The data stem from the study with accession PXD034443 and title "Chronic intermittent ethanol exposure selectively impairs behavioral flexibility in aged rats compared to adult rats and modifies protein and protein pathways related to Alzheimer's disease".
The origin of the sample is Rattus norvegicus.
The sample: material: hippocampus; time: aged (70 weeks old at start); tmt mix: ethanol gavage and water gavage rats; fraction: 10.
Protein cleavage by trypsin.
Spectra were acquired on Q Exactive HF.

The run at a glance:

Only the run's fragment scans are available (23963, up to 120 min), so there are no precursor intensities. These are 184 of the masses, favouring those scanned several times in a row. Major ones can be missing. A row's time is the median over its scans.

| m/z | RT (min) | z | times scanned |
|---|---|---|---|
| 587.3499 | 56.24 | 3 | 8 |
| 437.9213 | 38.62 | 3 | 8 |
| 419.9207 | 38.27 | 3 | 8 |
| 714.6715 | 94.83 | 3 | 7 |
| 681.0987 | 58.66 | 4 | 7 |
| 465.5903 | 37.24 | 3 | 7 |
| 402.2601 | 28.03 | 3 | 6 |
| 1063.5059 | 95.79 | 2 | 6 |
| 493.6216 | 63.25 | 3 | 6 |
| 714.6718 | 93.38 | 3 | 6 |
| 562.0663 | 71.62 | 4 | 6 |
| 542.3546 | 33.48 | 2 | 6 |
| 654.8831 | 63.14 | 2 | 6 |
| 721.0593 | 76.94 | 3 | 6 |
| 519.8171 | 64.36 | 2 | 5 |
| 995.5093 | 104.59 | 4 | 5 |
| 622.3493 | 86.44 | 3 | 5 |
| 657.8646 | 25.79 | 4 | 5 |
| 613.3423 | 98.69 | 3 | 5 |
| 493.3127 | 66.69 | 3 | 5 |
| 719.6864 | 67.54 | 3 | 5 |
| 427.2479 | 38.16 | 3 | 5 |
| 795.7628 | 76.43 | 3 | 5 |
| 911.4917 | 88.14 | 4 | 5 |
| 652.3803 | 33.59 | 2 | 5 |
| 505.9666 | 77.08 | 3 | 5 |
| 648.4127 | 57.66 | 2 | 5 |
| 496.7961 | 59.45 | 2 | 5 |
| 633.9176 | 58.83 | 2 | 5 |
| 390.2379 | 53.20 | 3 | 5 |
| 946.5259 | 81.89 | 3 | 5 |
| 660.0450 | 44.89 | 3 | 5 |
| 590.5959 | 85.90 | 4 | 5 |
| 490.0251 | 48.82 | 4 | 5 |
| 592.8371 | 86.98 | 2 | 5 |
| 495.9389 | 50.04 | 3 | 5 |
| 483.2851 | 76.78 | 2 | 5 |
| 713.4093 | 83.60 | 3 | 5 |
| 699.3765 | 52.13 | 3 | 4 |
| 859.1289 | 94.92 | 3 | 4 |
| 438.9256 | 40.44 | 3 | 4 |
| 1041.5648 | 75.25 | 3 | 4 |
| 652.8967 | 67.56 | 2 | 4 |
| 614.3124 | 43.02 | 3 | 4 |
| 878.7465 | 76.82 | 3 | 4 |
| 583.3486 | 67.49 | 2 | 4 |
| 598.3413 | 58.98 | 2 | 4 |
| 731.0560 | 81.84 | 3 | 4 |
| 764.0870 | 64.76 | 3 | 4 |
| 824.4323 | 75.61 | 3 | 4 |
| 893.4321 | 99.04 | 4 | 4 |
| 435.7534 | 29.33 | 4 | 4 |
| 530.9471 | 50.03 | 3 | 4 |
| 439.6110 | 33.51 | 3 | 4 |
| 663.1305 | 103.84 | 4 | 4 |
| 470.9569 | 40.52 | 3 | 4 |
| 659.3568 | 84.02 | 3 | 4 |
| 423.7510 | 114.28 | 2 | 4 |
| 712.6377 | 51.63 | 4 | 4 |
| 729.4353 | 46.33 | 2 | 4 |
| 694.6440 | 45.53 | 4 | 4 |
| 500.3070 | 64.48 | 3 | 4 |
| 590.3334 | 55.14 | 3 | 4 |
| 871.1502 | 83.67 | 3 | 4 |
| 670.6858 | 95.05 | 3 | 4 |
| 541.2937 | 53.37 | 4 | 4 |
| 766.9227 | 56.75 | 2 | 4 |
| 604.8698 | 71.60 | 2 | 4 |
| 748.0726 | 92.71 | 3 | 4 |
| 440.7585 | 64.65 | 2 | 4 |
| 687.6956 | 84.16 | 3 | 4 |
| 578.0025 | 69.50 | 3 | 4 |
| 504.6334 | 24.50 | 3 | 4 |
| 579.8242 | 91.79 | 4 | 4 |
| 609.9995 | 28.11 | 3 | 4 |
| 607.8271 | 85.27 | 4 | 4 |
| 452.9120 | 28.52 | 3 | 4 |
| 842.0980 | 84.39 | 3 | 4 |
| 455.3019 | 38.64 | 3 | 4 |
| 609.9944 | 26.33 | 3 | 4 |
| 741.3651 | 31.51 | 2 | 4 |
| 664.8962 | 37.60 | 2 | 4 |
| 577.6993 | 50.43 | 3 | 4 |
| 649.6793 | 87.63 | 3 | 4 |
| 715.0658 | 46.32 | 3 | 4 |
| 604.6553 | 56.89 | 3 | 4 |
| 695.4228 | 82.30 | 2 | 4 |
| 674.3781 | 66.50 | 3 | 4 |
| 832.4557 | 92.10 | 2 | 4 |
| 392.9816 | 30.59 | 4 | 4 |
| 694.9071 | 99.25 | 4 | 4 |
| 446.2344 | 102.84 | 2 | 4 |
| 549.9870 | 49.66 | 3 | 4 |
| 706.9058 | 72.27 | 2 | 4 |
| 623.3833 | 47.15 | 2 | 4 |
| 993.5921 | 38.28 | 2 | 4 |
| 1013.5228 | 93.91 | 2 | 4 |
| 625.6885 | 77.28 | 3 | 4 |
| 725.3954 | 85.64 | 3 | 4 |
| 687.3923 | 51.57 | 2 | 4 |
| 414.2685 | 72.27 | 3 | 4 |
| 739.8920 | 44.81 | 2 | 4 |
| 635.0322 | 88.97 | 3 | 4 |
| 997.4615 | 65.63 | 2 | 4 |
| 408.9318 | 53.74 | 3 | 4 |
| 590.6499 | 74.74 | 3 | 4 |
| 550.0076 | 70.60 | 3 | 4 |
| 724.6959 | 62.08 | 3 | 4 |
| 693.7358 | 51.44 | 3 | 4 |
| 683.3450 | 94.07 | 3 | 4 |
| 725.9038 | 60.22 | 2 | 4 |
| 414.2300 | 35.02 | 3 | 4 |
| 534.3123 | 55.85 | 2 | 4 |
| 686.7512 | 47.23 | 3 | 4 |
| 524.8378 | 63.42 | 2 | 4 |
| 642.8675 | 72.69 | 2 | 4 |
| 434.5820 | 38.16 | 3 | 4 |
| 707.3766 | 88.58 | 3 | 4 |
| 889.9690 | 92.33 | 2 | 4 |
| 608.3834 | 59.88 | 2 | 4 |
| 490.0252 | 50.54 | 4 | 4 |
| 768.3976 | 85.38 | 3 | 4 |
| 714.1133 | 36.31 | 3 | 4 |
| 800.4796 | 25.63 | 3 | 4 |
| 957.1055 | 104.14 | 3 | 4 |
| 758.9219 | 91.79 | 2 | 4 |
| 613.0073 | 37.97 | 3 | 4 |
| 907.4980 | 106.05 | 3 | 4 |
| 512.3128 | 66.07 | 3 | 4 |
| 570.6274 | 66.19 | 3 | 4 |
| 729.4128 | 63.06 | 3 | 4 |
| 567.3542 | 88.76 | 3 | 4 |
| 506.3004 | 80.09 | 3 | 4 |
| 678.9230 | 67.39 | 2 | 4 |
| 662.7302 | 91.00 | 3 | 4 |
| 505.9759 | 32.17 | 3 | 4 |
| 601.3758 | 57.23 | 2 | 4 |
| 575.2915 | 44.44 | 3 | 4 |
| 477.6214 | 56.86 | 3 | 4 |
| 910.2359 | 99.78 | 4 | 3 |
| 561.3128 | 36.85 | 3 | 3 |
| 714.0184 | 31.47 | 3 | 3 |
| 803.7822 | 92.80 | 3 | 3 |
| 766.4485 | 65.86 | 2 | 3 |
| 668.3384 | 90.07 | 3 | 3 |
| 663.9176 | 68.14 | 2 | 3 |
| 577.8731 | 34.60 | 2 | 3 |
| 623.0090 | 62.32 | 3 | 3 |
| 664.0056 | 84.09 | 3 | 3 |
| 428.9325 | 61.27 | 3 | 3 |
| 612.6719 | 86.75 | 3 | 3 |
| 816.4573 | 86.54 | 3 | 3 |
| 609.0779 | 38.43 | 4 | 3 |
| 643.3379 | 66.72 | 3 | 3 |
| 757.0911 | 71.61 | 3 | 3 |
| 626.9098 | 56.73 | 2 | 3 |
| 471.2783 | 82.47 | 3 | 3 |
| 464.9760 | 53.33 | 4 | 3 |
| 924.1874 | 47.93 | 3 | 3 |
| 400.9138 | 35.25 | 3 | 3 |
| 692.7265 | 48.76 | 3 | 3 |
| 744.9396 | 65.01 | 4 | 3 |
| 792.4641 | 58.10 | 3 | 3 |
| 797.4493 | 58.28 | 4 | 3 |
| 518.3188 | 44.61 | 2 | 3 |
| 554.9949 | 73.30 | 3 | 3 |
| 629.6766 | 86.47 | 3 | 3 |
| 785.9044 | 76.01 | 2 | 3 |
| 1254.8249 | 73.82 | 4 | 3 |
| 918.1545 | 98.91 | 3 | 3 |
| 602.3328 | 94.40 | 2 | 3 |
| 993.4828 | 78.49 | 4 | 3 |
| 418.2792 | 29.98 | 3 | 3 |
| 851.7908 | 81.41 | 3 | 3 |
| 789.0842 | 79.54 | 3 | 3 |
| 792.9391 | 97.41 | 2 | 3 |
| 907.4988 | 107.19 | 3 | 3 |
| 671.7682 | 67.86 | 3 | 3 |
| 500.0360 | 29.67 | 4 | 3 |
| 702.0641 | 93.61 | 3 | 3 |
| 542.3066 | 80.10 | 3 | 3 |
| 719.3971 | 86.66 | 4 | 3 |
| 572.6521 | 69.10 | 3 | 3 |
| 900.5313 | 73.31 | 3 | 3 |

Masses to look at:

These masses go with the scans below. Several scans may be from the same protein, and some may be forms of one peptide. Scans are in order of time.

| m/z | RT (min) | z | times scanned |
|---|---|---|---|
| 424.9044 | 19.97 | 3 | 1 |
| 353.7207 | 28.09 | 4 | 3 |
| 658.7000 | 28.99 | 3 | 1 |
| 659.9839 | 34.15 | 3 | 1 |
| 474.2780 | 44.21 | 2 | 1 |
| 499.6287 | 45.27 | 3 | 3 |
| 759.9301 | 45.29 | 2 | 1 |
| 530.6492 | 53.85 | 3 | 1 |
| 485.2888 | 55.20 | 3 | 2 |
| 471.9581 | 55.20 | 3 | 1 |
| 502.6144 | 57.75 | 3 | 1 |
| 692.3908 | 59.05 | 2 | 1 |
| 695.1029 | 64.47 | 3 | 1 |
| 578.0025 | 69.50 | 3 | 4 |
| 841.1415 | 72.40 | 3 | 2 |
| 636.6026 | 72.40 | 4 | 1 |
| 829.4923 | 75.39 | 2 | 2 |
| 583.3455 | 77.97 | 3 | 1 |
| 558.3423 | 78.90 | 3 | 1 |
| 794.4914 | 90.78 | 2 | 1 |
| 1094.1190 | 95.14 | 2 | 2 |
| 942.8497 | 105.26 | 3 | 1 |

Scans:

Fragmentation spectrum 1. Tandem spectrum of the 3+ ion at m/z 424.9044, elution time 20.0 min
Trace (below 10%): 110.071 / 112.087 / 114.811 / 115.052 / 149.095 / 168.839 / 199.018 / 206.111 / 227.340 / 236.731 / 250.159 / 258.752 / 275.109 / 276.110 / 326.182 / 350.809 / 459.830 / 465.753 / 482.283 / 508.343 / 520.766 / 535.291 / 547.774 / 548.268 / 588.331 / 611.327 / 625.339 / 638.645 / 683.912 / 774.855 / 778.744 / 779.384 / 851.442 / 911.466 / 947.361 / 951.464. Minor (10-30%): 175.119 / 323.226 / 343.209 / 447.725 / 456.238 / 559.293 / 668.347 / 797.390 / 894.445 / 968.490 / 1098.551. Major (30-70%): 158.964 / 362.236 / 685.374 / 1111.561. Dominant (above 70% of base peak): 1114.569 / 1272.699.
Best match: (tmtpro)-GPEGERPAR
Confidence: 0.99
Also possible: none close
From: Small ribosomal subunit protein eS10 (Rps10, P63326)
Fragment matches: precursor at 1272.70 | y6 at 685.37 | b1 at 362.24 | y3 at 343.21 | y6-17 at 668.35 | y1 at 175.12 | y8-17 at 894.45 | y8-17^2 at 447.73 | y8^2 at 456.24 | y7-17 at 797.39 | y4^2 at 250.16 | y4-17 at 482.28 | immonium R-17 at 112.09 | b3 at 588.33 | y5-17 at 611.33 | b6^2 at 465.75 | y3-17 at 326.18 | y8 at 911.47

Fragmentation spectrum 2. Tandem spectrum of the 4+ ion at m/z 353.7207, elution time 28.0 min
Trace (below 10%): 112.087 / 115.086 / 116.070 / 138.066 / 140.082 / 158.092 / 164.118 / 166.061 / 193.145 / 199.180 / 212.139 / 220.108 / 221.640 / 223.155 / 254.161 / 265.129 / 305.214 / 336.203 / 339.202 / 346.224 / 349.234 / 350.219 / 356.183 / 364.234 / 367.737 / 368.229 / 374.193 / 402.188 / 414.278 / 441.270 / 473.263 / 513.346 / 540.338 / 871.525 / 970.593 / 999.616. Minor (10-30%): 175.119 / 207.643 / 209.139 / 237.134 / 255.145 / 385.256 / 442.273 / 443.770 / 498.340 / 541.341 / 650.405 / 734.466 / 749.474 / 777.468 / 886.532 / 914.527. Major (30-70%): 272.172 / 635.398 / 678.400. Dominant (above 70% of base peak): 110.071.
Best match: (tmtpro)-HVHVHILPR
Confidence: 0.99
Also possible: none close
From: Bis(5'-adenosyl)-triphosphatase (Fhit, Q9JIX3)
Fragment matches: immonium H at 110.07 | b3 at 678.40 | y2 at 272.17 | y5 at 635.40 | b4 at 777.47 | a3 at 650.41 | y3 at 385.26 | b1 at 442.27 | y1 at 175.12 | b2 at 541.34 | y4 at 498.34 | internal VH at 237.13 | internal VH-28 at 209.14 | b5 at 914.53 | y2-17 at 255.15 | a4 at 749.47 | a5 at 886.53 | y6 at 734.47 | a1 at 414.28 | y7 at 871.53 | b1^2 at 221.64 | tag ion at 305.21 | a2 at 513.35 | internal VHV at 336.20 | y1-17 at 158.09 | y3-17 at 368.23 | y8 at 970.59 | y2-18 at 254.16 | internal VHI at 350.22 | internal HIL at 364.23 | immonium R-17 at 112.09 | y6^2 at 367.74 | internal HVH at 374.19 | internal VHVH at 473.26

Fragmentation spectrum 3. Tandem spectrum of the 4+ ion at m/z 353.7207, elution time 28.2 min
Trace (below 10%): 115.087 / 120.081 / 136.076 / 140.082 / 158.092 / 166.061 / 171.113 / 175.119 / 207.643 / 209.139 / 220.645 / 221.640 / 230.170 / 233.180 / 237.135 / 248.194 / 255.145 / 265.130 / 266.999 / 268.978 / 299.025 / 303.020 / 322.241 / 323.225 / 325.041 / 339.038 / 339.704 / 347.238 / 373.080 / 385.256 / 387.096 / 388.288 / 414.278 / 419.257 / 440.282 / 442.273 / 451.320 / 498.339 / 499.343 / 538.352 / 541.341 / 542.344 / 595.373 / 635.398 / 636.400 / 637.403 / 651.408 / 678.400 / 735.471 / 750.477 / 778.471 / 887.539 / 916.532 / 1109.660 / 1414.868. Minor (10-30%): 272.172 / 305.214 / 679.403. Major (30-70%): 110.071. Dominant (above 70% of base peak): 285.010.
Same precursor as scan 2 and at about the same time. Shared peaks include scan 2's b1^2, b2, b3, y1, y2, y3, y4 and y5.
Best match: (tmtpro)-HVHVHILPR
Confidence: 0.99
Also possible: none close
From: Bis(5'-adenosyl)-triphosphatase (Fhit, Q9JIX3)
Fragment matches: immonium H at 110.07 | y2 at 272.17 | tag ion at 305.21 | y1 at 175.12 | b1 at 442.27 | y3 at 385.26 | y2-17 at 255.15 | a1 at 414.28 | b3^2 at 339.70 | b2 at 541.34 | y4 at 498.34 | y5 at 635.40 | b1^2 at 221.64 | b3 at 678.40 | y1-17 at 158.09

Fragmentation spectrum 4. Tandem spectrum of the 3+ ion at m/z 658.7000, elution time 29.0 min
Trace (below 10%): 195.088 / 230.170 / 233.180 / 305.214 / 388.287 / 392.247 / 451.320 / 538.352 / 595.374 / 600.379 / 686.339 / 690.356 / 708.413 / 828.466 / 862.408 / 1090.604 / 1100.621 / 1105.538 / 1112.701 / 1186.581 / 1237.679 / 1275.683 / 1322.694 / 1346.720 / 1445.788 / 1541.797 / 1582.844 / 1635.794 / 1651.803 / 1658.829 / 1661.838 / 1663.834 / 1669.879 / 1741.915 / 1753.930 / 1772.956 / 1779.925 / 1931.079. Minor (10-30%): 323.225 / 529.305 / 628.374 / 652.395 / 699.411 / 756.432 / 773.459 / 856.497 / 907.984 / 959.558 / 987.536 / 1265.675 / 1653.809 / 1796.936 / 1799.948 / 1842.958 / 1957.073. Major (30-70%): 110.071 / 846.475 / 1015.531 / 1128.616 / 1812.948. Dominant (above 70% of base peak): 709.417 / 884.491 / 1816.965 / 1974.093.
Best match: (tmtpro)-SHVAGQMLHGGGSK(tmtpro)
Confidence: 0.99
Also possible: none close
From: Carnitine O-acetyltransferase (Crat, Q704S8)
Fragment matches: b6 at 884.49 | y5 at 709.42 | precursor at 1974.09 | y6 at 846.48 | b7 at 1015.53 | immonium H at 110.07 | b8 at 1128.62 | b3 at 628.37 | b2 at 529.31 | y4 at 652.40 | b4 at 699.41 | a6 at 856.50 | b5 at 756.43 | a7 at 987.54 | y7 at 959.56 | b9 at 1265.68 | a8 at 1100.62 | y1 at 451.32 | y3 at 595.37 | tag ion at 305.21 | y10 at 1275.68 | b1 at 392.25 | a9 at 1237.68 | b11^2 at 690.36 | y11 at 1346.72 | b10 at 1322.69 | internal HG at 195.09 | y13 at 1582.84 | a3 at 600.38 | y6-18 at 828.47 | y2 at 538.35 | y8 at 1090.60 | y12 at 1445.79

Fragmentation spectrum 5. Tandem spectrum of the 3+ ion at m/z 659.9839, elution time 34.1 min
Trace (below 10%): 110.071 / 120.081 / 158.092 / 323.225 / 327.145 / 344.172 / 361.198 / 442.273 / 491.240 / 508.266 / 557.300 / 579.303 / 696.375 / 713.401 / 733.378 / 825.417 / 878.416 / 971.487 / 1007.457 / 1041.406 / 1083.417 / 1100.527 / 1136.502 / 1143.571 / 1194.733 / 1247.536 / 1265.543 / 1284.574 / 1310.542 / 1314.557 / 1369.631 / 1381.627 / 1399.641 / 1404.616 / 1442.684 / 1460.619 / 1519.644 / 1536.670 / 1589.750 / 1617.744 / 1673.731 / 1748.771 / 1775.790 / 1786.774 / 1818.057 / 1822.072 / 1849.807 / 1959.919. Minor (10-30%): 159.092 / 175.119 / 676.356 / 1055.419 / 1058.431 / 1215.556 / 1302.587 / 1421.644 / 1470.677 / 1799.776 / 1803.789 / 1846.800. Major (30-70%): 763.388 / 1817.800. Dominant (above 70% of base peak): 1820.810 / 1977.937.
Best match: (tmtpro)-HDREEEDSPAFWR
Confidence: 0.99
Also possible: none close
From: Bis(5'-adenosyl)-triphosphatase (Fhit, Q9JIX3)
Fragment matches: precursor at 1977.94 | y6 at 763.39 | y11 at 1421.64 | b10 at 1470.68 | b7 at 1215.56 | y1 at 175.12 | y5 at 676.36 | immonium W at 159.09 | b8 at 1302.59 | immonium F at 120.08 | y7 at 878.42 | b11 at 1617.74 | y10 at 1265.54 | y8 at 1007.46 | y2-17 at 344.17 | b9 at 1399.64 | y9 at 1136.50 | immonium H at 110.07 | b2 at 557.30 | b4-17 at 825.42 | b3-17 at 696.38 | a11 at 1589.75 | y12-17 at 1519.64 | y11-17 at 1404.62 | a10 at 1442.68 | b8-18 at 1284.57 | b6 at 1100.53 | b9-18 at 1381.63 | y1-17 at 158.09 | y2 at 361.20 | y10-18 at 1247.54 | b5 at 971.49 | y3 at 508.27 | b1 at 442.27 | y3-17 at 491.24 | y12 at 1536.67 | y4 at 579.30 | b3 at 713.40

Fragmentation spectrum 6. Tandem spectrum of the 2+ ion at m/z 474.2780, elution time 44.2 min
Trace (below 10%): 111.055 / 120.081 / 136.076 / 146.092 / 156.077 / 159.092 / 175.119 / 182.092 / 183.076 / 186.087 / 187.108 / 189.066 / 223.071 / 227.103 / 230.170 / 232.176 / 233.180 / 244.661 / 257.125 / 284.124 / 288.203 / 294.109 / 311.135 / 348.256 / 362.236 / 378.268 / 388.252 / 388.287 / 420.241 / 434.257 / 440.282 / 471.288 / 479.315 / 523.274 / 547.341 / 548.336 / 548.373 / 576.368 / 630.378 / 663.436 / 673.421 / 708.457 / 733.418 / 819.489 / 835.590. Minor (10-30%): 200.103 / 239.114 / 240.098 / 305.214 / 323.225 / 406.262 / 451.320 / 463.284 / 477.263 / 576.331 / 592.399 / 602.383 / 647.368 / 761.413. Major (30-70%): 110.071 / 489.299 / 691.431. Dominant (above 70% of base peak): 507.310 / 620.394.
Best match: not identified

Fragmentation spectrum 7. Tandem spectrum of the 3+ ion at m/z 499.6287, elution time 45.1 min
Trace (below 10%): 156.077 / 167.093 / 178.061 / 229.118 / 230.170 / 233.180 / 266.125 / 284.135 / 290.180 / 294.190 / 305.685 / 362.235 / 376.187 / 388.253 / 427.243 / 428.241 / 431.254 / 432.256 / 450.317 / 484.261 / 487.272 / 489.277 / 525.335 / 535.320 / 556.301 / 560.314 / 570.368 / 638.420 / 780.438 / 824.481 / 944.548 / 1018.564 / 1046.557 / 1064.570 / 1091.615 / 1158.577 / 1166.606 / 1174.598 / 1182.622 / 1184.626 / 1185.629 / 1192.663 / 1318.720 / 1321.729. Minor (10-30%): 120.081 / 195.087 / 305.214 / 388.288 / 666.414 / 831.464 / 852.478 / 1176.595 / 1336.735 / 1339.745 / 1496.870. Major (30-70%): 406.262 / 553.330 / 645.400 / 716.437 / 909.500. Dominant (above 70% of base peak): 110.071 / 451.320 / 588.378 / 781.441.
Best match: (tmtpro)-TFLDAGHK(tmtpro)
Confidence: 0.99
Also possible: none close
From: Protein disulfide-isomerase A3 (Pdia3, P11598)
Fragment matches: immonium H at 110.07 | y1 at 451.32 | b4 at 781.44 | y2 at 588.38 | b2 at 553.33 | b6 at 909.50 | y3 at 645.40 | y4 at 716.44 | b1 at 406.26 | b5 at 852.48 | y5 at 831.46 | b3 at 666.41 | tag ion at 305.21 | precursor at 1496.87 | immonium F at 120.08 | internal GH at 195.09 | y6 at 944.55 | internal GH-28 at 167.09 | a2 at 525.34 | y7 at 1091.62 | a7 at 1018.56 | a3 at 638.42 | b2-18 at 535.32 | b7 at 1046.56 | internal FLD at 376.19 | internal LD at 229.12 | internal AGH at 266.13 | y2-18 at 570.37 | a5 at 824.48

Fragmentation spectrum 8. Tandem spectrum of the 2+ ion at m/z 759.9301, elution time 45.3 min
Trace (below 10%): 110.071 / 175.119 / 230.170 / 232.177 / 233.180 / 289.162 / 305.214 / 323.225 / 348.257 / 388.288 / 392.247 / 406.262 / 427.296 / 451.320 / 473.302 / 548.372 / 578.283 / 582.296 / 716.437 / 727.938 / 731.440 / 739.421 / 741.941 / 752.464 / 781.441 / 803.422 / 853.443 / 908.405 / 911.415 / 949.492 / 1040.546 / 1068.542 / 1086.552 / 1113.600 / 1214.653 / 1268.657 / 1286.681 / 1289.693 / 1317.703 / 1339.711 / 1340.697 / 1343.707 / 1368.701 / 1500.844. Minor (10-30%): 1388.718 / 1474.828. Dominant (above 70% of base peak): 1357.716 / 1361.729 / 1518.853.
Best match: (tmtpro)-TFLDAGHK(tmtpro), carrying a sodium ion in place of a proton (+21.982 Da) at an undetermined site
Confidence: 0.40
Also possible: none close
From: Protein disulfide-isomerase A3 (Pdia3, P11598), if the peptide is right
Fragment matches: precursor at 1518.85 | b4 at 803.42 | b7 at 1068.54 | y1 at 451.32 | tag ion at 305.21 | immonium H at 110.07 | a7 at 1040.55 | y7 at 1113.60 | y4 at 716.44 | b1 at 406.26 | y5 at 853.44

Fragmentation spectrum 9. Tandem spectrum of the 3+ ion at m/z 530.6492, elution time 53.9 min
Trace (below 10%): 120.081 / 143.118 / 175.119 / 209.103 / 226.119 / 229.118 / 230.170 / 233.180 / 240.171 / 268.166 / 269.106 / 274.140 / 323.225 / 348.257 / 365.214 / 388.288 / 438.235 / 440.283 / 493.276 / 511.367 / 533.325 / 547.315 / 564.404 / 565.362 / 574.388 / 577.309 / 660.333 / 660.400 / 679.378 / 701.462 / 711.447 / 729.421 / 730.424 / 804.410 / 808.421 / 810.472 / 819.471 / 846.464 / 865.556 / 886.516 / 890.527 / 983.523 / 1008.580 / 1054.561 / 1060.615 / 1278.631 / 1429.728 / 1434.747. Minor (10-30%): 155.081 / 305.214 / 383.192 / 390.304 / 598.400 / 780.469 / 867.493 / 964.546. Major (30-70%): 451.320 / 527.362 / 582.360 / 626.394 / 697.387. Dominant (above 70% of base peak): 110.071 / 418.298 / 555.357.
Best match: (tmtpro)-LHAPGLDMK(tmtpro)
Confidence: 0.99
Also possible: none close
From: AHNAK nucleoprotein (Ahnak, A0ABK0LFP9)
Fragment matches: b1 at 418.30 | b2 at 555.36 | immonium H at 110.07 | b3 at 626.39 | y1 at 451.32 | y3 at 697.39 | y2 at 582.36 | a2 at 527.36 | y6 at 964.55 | internal PG at 155.08 | y5 at 867.49 | a1 at 390.30 | internal PGLD at 383.19 | tag ion at 305.21 | a3 at 598.40 | b5 at 780.47 | y4 at 810.47 | internal PGL at 268.17 | b7 at 1008.58 | internal APG at 226.12 | internal HA at 209.10 | internal LD at 229.12 | y3-18 at 679.38

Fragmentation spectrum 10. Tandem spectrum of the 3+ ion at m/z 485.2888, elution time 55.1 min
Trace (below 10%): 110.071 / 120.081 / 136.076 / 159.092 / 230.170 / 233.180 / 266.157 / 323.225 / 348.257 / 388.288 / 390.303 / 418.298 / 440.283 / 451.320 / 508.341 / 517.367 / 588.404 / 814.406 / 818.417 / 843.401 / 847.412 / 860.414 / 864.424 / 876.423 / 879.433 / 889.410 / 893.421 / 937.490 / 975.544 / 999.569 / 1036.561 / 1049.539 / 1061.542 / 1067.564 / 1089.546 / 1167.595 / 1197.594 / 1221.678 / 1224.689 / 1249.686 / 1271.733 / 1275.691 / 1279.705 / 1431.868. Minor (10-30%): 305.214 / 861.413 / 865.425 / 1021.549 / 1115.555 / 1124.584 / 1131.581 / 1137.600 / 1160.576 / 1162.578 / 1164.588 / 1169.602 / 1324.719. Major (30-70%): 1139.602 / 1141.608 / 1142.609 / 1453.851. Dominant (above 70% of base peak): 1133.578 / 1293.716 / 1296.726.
Best match: (tmtpro)-IVAYTEK(tmtpro) + a sodium ion in place of a proton (+21.982 Da) (site open)
Confidence: 0.25
Also possible: none close
From: Protein disulfide-isomerase A3 (Pdia3, P11598), if the peptide is right
Fragment matches: precursor at 1453.85 | tag ion at 305.21 | y1 at 451.32 | b1 at 418.30 | y6 at 1036.56 | immonium Y at 136.08 | y5 at 937.49 | b3 at 588.40 | a1 at 390.30 | b2 at 517.37

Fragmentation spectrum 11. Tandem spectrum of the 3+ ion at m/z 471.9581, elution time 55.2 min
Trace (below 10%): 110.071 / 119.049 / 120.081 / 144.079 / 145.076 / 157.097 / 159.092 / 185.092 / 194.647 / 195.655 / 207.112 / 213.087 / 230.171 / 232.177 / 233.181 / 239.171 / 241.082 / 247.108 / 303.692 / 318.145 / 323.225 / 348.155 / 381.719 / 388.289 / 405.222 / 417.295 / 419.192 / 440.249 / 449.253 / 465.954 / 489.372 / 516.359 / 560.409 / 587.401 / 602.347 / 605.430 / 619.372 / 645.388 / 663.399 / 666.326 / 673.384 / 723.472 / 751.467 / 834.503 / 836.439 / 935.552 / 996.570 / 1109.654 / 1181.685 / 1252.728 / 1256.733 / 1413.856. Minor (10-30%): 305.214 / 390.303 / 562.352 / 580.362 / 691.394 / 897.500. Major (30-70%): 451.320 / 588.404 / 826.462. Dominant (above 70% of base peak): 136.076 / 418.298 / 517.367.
Best match: (tmtpro)-IVAYT(-h2o)EK(tmtpro)
Confidence: 0.85
Also possible: none close
From: Protein disulfide-isomerase A3 (Pdia3, P11598)
Fragment matches: b1 at 418.30 | immonium Y at 136.08 | b2 at 517.37 | b3 at 588.40 | y1 at 451.32 | y4 at 826.46 | tag ion at 305.21 | a1 at 390.30 | y2-18 at 562.35 | y5 at 897.50 | y2 at 580.36 | y3 at 663.40 | internal T(-h2o)E at 213.09 | b4 at 751.47 | a2 at 489.37 | y6 at 996.57 | a3 at 560.41 | b5 at 834.50 | internal YT(-h2o) at 247.11 | y3-18 at 645.39 | internal T(-h2o)E-28 at 185.09 | y5^2 at 449.25 | a4 at 723.47 | precursor at 1413.86 | precursor-18^3 at 465.95 | y5-18^2 at 440.25 | y4-17^2 at 405.22 | internal AYT(-h2o) at 318.15

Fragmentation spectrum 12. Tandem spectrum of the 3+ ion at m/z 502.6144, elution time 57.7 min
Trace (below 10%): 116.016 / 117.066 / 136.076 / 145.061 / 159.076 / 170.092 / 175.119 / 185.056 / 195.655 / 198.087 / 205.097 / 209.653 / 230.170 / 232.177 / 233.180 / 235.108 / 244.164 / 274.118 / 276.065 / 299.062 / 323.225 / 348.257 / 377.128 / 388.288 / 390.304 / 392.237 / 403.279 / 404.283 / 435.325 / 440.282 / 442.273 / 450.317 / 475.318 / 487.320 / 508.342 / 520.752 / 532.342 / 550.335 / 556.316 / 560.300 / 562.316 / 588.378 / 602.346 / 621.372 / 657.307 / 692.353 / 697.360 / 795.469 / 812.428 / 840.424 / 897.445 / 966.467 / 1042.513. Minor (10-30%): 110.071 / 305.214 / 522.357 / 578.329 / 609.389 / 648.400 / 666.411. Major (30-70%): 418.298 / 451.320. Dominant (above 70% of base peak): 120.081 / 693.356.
Best match: (tmtpro)-LC(cam)DFGSAK(tmtpro)
Confidence: 0.99
Also possible: none close
From: Glycogen synthase kinase-3 alpha (Gsk3a, P18265) (or a close relative)
Fragment matches: b3 at 693.36 | immonium F at 120.08 | y1 at 451.32 | b1 at 418.30 | y2 at 522.36 | y4 at 666.41 | b2 at 578.33 | tag ion at 305.21 | y4-18 at 648.40 | y3 at 609.39 | b5 at 897.45 | b4 at 840.42 | a1 at 390.30 | internal C(cam)D at 276.07 | b6-18 at 966.47 | a4 at 812.43 | internal SA at 159.08 | internal GS at 145.06 | a2 at 550.34 | internal GS-28 at 117.07 | internal FG at 205.10 | y5-18 at 795.47

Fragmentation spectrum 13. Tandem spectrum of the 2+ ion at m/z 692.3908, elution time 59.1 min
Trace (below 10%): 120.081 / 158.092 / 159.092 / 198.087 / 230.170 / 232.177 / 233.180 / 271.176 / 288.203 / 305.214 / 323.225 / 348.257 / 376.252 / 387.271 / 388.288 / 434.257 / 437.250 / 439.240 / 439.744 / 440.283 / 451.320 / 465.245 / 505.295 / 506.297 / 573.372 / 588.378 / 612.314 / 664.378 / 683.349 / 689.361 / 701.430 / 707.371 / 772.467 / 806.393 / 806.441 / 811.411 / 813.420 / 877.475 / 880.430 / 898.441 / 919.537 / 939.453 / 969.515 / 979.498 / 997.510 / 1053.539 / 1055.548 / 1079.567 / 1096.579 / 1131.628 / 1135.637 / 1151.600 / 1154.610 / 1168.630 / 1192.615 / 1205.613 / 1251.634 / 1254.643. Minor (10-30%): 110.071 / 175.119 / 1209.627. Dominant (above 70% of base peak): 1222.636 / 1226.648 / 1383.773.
Best match: (tmtpro)-C(cam)FAQSVVLR
Confidence: 0.99
Also possible: none close
From: Misato mitochondrial distribution and morphology regulator 1 (Msto1, A0A8I6AIT8)
Fragment matches: precursor at 1383.77 | y1 at 175.12 | b5-18 at 880.43 | b5 at 898.44 | b4 at 811.41 | b3 at 683.35 | y8 at 919.54 | tag ion at 305.21 | b6 at 997.51 | b1 at 465.25 | b7 at 1096.58 | b2 at 612.31 | immonium F at 120.08 | y7 at 772.47 | y2-17 at 271.18 | b6-18 at 979.50 | y1-17 at 158.09 | y2 at 288.20 | y5 at 573.37 | y6 at 701.43 | y3 at 387.27 | a6 at 969.52 | a1 at 437.25

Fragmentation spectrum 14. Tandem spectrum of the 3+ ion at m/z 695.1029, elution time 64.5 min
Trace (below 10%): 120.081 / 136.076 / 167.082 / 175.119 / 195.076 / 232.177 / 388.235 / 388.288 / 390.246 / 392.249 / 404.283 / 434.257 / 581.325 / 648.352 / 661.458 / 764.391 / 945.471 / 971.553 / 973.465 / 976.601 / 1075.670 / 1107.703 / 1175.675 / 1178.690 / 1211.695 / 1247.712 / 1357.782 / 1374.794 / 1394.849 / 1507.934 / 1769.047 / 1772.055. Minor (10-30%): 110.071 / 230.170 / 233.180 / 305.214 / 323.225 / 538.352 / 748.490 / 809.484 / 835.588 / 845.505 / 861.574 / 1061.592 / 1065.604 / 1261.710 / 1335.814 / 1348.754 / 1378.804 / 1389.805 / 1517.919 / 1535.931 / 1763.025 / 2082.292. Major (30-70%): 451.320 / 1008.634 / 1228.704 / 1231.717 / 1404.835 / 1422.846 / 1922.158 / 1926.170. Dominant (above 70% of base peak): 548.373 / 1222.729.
Best match: (tmtpro)-VK(tmtpro)GDVDLSLPK(tmtpro)
Confidence: 0.50
Also possible: (tmtpro)-VK(tmtpro)GDVDISLPK(tmtpro), 0.50
Mass alone cannot separate the I and L versions.
From: AHNAK nucleoprotein (Ahnak, A0ABK0LFP9)
Fragment matches, taking the likeliest candidate: y2 at 548.37 | b6 at 1222.73 | b8 at 1422.85 | b4 at 1008.63 | b8-18 at 1404.84 | y1 at 451.32 | b7 at 1335.81 | tag ion at 305.21 | y4 at 748.49 | b9 at 1535.93 | b9-18 at 1517.92 | y5 at 861.57 | b1 at 404.28 | y9 at 1247.71 | y3 at 661.46 | a9 at 1507.93 | b5 at 1107.70 | y7 at 1075.67 | a8 at 1394.85 | y6 at 976.60

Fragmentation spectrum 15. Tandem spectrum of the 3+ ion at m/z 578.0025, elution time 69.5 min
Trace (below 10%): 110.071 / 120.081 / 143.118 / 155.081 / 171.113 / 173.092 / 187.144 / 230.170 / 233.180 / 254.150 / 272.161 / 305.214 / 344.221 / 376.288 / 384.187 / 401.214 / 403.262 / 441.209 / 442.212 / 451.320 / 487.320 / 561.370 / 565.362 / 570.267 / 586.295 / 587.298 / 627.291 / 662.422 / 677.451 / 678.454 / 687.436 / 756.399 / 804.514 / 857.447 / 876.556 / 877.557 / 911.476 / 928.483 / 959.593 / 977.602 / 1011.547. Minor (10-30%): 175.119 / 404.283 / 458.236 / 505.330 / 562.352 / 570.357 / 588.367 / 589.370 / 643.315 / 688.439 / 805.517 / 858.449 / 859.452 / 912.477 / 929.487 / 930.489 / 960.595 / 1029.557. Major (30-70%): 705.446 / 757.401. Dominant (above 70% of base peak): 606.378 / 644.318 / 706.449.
Best match: (tmtpro)-VTTVVATLGQGPER
Confidence: 0.99
Also possible: none close
From: Glycogen synthase kinase-3 alpha (Gsk3a, P18265)
Fragment matches: b3 at 606.38 | b4 at 705.45 | y6 at 643.32 | y4 at 458.24 | b3-18 at 588.37 | b1 at 404.28 | b2 at 505.33 | y1 at 175.12 | internal VAT-18 at 254.15 | y3-17 at 384.19 | tag ion at 305.21 | y7 at 756.40 | b5 at 804.51 | b2-18 at 487.32 | y3 at 401.21 | b4-18 at 687.44 | y8 at 857.45 | y4-17 at 441.21 | a4 at 677.45 | a1 at 376.29 | y5 at 586.30 | y9 at 928.48 | internal VAT at 272.16

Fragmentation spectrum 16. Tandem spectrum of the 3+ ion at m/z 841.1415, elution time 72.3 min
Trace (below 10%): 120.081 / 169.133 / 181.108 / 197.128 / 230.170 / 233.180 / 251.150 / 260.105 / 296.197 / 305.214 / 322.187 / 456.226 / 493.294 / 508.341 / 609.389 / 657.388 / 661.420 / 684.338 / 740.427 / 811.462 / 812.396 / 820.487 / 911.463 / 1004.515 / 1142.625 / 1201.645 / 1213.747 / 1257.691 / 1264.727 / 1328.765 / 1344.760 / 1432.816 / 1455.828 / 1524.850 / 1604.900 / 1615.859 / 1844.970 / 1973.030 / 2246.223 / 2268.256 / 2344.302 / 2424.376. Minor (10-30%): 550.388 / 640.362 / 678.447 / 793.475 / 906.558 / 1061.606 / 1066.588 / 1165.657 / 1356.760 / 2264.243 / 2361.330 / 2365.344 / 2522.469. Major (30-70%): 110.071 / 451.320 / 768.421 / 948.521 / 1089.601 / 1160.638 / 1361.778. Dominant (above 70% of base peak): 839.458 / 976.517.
Best match: (tmtpro)-STFQAHLAPVVC(cam)IDQVK(tmtpro)
Confidence: 0.99
Also possible: none close
From: Protein IMPACT (Impact, Q5GFD9)
Fragment matches: b6 at 976.52 | b5 at 839.46 | b8 at 1160.64 | immonium H at 110.07 | b7 at 1089.60 | a6 at 948.52 | b4 at 768.42 | y1 at 451.32 | y9 at 1361.78 | y4 at 793.48 | y6 at 1066.59 | y3 at 678.45 | y2 at 550.39 | a7 at 1061.61 | y7 at 1165.66 | b3 at 640.36 | b10 at 1356.76 | y5 at 906.56 | y10 at 1432.82 | y3-17 at 661.42 | b11 at 1455.83 | a5 at 811.46 | internal PV at 197.13 | b2 at 493.29 | internal PV-28 at 169.13 | b12 at 1615.86 | tag ion at 305.21 | internal PVVC(cam)ID at 684.34 | immonium F at 120.08 | internal PVV at 296.20 | a10 at 1328.77 | a4 at 740.43 | b9 at 1257.69 | internal PVVC(cam) at 456.23 | internal AHL at 322.19 | y9-17 at 1344.76 | internal HL at 251.15 | y8 at 1264.73 | b8-18 at 1142.63 | internal VC(cam) at 260.11

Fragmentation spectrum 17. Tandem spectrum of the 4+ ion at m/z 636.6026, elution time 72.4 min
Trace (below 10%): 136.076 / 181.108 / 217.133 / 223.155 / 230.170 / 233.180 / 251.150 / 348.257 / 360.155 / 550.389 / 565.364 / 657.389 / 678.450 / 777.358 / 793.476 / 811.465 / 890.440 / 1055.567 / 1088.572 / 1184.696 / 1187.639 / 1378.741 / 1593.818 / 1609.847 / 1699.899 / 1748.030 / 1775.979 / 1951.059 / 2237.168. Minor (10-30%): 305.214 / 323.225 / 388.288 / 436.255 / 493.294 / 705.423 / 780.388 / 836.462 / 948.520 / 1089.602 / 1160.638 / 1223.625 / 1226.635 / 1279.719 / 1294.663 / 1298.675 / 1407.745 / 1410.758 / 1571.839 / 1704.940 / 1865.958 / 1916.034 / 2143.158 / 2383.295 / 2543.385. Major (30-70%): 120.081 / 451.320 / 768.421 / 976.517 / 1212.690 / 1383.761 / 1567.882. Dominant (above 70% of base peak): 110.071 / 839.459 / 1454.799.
Relative to scan 16, the neutral mass is about 21.98 Da heavier. Shared peaks include scan 16's b4, b5, b6, b7, b8, y1, y2 and y3. Shifted by that mass: scan 16's y6 to 1088.57, y7 to 1187.64, y9 to 1383.76, y10 to 1454.80.
Best match: (tmtpro)-STFQAHLAPVVC(cam)IDQVK(tmtpro) plus a sodium ion in place of a proton (+21.982 Da), site not determined
Confidence: 0.90
Also possible: none close
From: Protein IMPACT (Impact, Q5GFD9)
Fragment matches: immonium H at 110.07 | b5 at 839.46 | y10 at 1454.80 | y9 at 1383.76 | immonium F at 120.08 | y11 at 1567.88 | b4 at 768.42 | y1 at 451.32 | b6 at 976.52 | tag ion at 305.21 | a6 at 948.52 | y12 at 1704.94 | b14 at 1865.96 | b2 at 493.29 | precursor at 2543.39 | b7 at 1089.60 | b8 at 1160.64 | y2 at 550.39 | y13 at 1775.98 | y3 at 678.45 | a5 at 811.47 | internal HL at 251.15 | y7 at 1187.64 | y6 at 1088.57 | internal HL-28 at 223.16

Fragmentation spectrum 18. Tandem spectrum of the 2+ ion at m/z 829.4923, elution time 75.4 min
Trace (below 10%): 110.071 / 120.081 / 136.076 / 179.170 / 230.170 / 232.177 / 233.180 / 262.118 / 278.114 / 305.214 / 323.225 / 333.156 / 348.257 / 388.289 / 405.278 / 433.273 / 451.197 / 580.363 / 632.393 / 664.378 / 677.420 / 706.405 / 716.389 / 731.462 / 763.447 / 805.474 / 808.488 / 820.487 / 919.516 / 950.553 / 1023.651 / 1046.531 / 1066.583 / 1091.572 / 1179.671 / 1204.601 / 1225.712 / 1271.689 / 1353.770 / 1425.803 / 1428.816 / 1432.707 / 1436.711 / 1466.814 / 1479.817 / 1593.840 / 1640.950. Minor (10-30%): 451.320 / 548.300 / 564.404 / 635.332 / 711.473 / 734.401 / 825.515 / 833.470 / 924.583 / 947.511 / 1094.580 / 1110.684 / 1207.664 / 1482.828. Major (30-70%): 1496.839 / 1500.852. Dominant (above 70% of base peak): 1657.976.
Best match: (tmtpro)-QDSVVNFLK(tmtpro)
Confidence: 0.99
Also possible: none close
From: Carnitine O-acetyltransferase (Crat, Q704S8)
Fragment matches: precursor at 1657.98 | y1 at 451.32 | b4 at 734.40 | b5 at 833.47 | y4 at 825.52 | b6 at 947.51 | b7 at 1094.58 | b2 at 548.30 | y5 at 924.58 | b3 at 635.33 | b8 at 1207.66 | y2 at 564.40 | y3 at 711.47 | y7 at 1110.68 | b1 at 433.27 | a4 at 706.41 | a7 at 1066.58 | tag ion at 305.21 | y8 at 1225.71 | immonium F at 120.08 | b4-18 at 716.39 | precursor-18^2 at 820.49 | y6 at 1023.65 | internal NF at 262.12 | a1 at 405.28 | a5 at 805.47 | a6 at 919.52 | y4-17 at 808.49 | a8 at 1179.67

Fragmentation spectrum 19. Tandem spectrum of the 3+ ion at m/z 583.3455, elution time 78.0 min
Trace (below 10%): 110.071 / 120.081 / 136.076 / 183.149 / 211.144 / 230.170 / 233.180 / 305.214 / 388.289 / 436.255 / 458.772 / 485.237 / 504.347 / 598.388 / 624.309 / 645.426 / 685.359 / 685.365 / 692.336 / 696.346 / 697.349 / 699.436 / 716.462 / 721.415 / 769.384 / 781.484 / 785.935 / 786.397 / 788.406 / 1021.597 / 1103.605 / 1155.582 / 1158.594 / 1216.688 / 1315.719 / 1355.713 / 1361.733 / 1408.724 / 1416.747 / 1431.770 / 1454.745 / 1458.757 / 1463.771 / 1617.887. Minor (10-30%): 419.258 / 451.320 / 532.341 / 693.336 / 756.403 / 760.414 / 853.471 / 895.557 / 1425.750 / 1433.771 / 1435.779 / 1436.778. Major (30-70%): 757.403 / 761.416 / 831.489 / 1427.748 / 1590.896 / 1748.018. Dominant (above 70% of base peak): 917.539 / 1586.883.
Best match: (tmtpro)-NIIADPVTFK(tmtpro), carrying a sodium ion in place of a proton (+21.982 Da) at an undetermined site
Confidence: 0.40
Also possible: none close
From: Neurexin-3 (Nrxn3, Q07310) (or a close relative), if the peptide is right
Fragment matches: precursor at 1748.02 | b5 at 853.47 | y5 at 895.56 | y1 at 451.32 | b2 at 532.34 | b1 at 419.26 | tag ion at 305.21 | immonium F at 120.08 | b3 at 645.43 | y3 at 699.44 | b4 at 716.46 | y2 at 598.39 | y8 at 1216.69 | a2 at 504.35 | y7 at 1103.61 | y4-17 at 781.48

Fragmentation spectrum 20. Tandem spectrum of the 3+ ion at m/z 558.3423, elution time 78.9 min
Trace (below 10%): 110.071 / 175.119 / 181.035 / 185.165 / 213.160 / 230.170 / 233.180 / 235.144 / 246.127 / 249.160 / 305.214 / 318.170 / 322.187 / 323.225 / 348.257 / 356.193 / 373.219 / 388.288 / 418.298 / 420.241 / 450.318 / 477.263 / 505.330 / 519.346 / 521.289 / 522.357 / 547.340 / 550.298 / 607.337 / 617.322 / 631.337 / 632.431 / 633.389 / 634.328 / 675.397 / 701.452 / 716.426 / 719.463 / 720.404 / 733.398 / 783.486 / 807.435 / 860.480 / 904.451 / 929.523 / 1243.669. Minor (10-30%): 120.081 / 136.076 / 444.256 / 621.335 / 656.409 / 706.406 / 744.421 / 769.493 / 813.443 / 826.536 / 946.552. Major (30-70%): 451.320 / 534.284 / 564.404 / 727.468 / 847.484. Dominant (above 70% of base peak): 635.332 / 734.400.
Best match: (tmtpro)-DTNVLVYIK(tmtpro)
Confidence: 0.99
Also possible: none close
From: Suppressor of tumorigenicity 7 protein (St7, Q2IBD0) (or a close relative)
Fragment matches: b4 at 734.40 | b3 at 635.33 | y1 at 451.32 | b5 at 847.48 | y3 at 727.47 | y2 at 564.40 | immonium Y at 136.08 | a4 at 706.41 | y4 at 826.54 | b6 at 946.55 | b6-17 at 929.52 | tag ion at 305.21 | b1 at 420.24 | b2 at 521.29 | internal VL-28 at 185.17 | b3-18 at 617.32 | a3 at 607.34 | internal VL at 213.16

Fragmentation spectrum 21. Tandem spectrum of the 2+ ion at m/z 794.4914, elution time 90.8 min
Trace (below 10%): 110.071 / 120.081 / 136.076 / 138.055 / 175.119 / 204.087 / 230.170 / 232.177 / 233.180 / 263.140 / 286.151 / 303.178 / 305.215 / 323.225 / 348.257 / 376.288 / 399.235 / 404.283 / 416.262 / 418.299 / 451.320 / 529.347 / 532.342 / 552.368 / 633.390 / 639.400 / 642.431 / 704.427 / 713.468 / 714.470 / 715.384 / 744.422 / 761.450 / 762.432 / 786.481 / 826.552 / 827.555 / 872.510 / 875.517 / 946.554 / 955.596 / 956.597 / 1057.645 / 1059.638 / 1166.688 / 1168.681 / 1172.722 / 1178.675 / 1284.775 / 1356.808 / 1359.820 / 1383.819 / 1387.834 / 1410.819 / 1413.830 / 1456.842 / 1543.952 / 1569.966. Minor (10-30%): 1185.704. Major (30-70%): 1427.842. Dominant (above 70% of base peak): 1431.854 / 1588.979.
Best match: (tmtpro)-VQTEIALLLQR
Confidence: 0.99
Also possible: none close
From: Mitogen-activated protein kinase kinase kinase 7 (Map3k7, P0C8E4)
Fragment matches: b1 at 404.28 | b4 at 762.43 | b7 at 1059.64 | b6 at 946.55 | y1 at 175.12 | b5 at 875.52 | a1 at 376.29 | tag ion at 305.22 | b2 at 532.34 | b8 at 1172.72 | b3 at 633.39 | y7 at 826.55 | y10-18 at 1166.69 | y2-17 at 286.15 | y6 at 713.47 | y4 at 529.35 | b4-18 at 744.42 | y3 at 416.26 | y5 at 642.43 | y2 at 303.18 | y3-17 at 399.24 | y8 at 955.60

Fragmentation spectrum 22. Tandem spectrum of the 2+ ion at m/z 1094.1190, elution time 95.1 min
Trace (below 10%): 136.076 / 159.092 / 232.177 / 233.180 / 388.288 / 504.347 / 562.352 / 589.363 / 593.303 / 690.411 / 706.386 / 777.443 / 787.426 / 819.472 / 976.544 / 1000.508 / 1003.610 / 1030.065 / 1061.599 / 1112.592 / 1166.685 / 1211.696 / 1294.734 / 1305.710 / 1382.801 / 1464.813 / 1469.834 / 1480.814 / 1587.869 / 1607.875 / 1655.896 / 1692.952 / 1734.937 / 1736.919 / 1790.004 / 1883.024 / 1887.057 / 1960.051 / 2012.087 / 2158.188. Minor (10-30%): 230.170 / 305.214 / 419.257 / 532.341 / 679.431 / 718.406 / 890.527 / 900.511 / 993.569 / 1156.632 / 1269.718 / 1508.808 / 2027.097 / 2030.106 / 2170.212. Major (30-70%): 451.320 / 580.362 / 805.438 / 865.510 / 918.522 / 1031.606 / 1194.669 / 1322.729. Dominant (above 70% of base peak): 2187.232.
Best match: (tmtpro)-NIGESILYQWVEK(tmtpro)
Confidence: 0.99
Also possible: none close
From: Protein IMPACT (Impact, Q5GFD9)
Fragment matches: precursor at 2187.23 | b7 at 1031.61 | b6 at 918.52 | y4 at 865.51 | y1 at 451.32 | b5 at 805.44 | y2 at 580.36 | b9 at 1322.73 | b8 at 1194.67 | b1 at 419.26 | y3 at 679.43 | y6 at 1156.63 | b4 at 718.41 | b2 at 532.34 | y5 at 993.57 | y7 at 1269.72 | b6-18 at 900.51 | tag ion at 305.21 | a6 at 890.53 | b10 at 1508.81 | a2 at 504.35 | y5-17 at 976.54 | b11 at 1607.88 | b3 at 589.36 | y11 at 1655.90 | b5-18 at 787.43 | y9 at 1469.83 | b12 at 1736.92 | a4 at 690.41 | a10 at 1480.81 | a9 at 1294.73 | y8 at 1382.80 | immonium W at 159.09 | immonium Y at 136.08 | a5 at 777.44 | y2-18 at 562.35 | a7 at 1003.61 | b9-17 at 1305.71

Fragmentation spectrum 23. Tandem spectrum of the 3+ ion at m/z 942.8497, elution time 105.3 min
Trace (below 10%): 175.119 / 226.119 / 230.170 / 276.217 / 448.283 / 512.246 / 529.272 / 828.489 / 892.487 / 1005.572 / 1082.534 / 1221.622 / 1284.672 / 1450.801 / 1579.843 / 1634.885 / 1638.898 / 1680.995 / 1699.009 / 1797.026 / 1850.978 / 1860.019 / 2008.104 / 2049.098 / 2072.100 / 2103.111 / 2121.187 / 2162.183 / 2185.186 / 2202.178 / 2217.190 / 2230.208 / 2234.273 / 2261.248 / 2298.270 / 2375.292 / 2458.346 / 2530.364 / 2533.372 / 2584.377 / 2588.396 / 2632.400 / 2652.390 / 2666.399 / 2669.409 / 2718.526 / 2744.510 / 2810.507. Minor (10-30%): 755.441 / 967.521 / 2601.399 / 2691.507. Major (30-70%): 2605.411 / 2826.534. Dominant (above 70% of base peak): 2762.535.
Best match: (tmtpro)-M(ox)NVLNLLEEVLRDPDLLPQER
Confidence: 0.99
Also possible: none close
From: Ras-specific guanine nucleotide-releasing factor 2 (Rasgrf2, Q99JE4)
Fragment matches: precursor at 2826.53 | y8 at 967.52 | y6 at 755.44 | b15-64 at 2008.10 | b17-64 at 2234.27 | b13 at 1860.02 | y20 at 2375.29 | y1 at 175.12 | b15 at 2072.10 | y4-17 at 512.25 | y13 at 1579.84 | y4 at 529.27 | y18 at 2162.18 | y12 at 1450.80 | b16-64 at 2121.19 | b17 at 2298.27 | y19 at 2261.25 | y17 at 2049.10 | b16 at 2185.19 | b5 at 892.49 | b6 at 1005.57 | b5-64 at 828.49 | y10-17 at 1221.62 | b12-64 at 1681.00

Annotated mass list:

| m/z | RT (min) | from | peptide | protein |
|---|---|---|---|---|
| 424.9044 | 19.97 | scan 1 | (tmtpro)-GPEGERPAR | Rps10 |
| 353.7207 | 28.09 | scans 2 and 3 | (tmtpro)-HVHVHILPR | Fhit |
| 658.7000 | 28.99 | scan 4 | (tmtpro)-SHVAGQMLHGGGSK(tmtpro) | Crat |
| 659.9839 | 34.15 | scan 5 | (tmtpro)-HDREEEDSPAFWR | Fhit |
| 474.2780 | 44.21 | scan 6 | unknown | - |
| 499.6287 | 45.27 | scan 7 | (tmtpro)-TFLDAGHK(tmtpro) | Pdia3 |
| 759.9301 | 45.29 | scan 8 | (tmtpro)-TFLDAGHK(tmtpro) with a sodium ion in place of a proton (+21.982 Da); the site is not settled (only a guess) | Pdia3, if the peptide is right |
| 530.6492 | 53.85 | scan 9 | (tmtpro)-LHAPGLDMK(tmtpro) | Ahnak |
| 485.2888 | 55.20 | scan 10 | (tmtpro)-IVAYTEK(tmtpro) + a sodium ion in place of a proton (+21.982 Da) (site open) (only a guess) | Pdia3, if the peptide is right |
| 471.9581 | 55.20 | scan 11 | (tmtpro)-IVAYT(-h2o)EK(tmtpro) | Pdia3 |
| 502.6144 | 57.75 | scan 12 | (tmtpro)-LC(cam)DFGSAK(tmtpro) | Gsk3a (or a close relative) |
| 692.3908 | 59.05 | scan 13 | (tmtpro)-C(cam)FAQSVVLR | Msto1 |
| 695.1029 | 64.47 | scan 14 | (tmtpro)-VK(tmtpro)GDVDLSLPK(tmtpro) (I or L uncertain) | Ahnak |
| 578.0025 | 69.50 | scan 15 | (tmtpro)-VTTVVATLGQGPER | Gsk3a |
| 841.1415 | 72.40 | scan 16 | (tmtpro)-STFQAHLAPVVC(cam)IDQVK(tmtpro) | Impact |
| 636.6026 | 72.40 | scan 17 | (tmtpro)-STFQAHLAPVVC(cam)IDQVK(tmtpro) with a sodium ion in place of a proton (+21.982 Da); the site is not settled | Impact |
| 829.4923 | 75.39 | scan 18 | (tmtpro)-QDSVVNFLK(tmtpro) | Crat |
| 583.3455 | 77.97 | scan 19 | (tmtpro)-NIIADPVTFK(tmtpro) plus a sodium ion in place of a proton (+21.982 Da), site not determined (only a guess) | Nrxn3 (or a close relative), if the peptide is right |
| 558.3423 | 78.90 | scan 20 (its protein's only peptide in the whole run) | (tmtpro)-DTNVLVYIK(tmtpro) | St7 (or a close relative) (rests on one peptide) |
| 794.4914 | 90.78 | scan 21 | (tmtpro)-VQTEIALLLQR | Map3k7 |
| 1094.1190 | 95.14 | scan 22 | (tmtpro)-NIGESILYQWVEK(tmtpro) | Impact |
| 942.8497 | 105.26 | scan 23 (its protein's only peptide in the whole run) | (tmtpro)-M(ox)NVLNLLEEVLRDPDLLPQER | Rasgrf2 (rests on one peptide) |

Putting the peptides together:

- Scans 2, 3 and 5: 2 peptides of Bis(5'-adenosyl)-triphosphatase (Fhit, Q9JIX3). These scans cover residues 94-102 and 120-132 of its 150 residues.
- Scans 4 and 18: 2 peptides of Carnitine O-acetyltransferase (Crat, Q704S8). These scans cover residues 187-195 and 302-315 of its 626 residues.
- Scans 7 and 11: 2 peptides of Protein disulfide-isomerase A3 (Pdia3, P11598). These scans cover residues 219-225 and 289-296 of its 505 residues. Scans 8 and 10 may belong here too.
- Scans 9 and 14: 2 peptides of AHNAK nucleoprotein (Ahnak, A0ABK0LFP9). These scans cover residues 4201-4211 and 5126-5134 of its 5678 residues.
- Scans 12 and 15: 2 peptides of Glycogen synthase kinase-3 alpha (Gsk3a, P18265). These scans cover residues 100-113 and 261-268 of its 483 residues. 1 of the peptides could also come from a close relative.
- Scans 16, 17 and 22: 2 peptides of Protein IMPACT (Impact, Q5GFD9). These scans cover residues 96-108 and 182-198 of its 317 residues.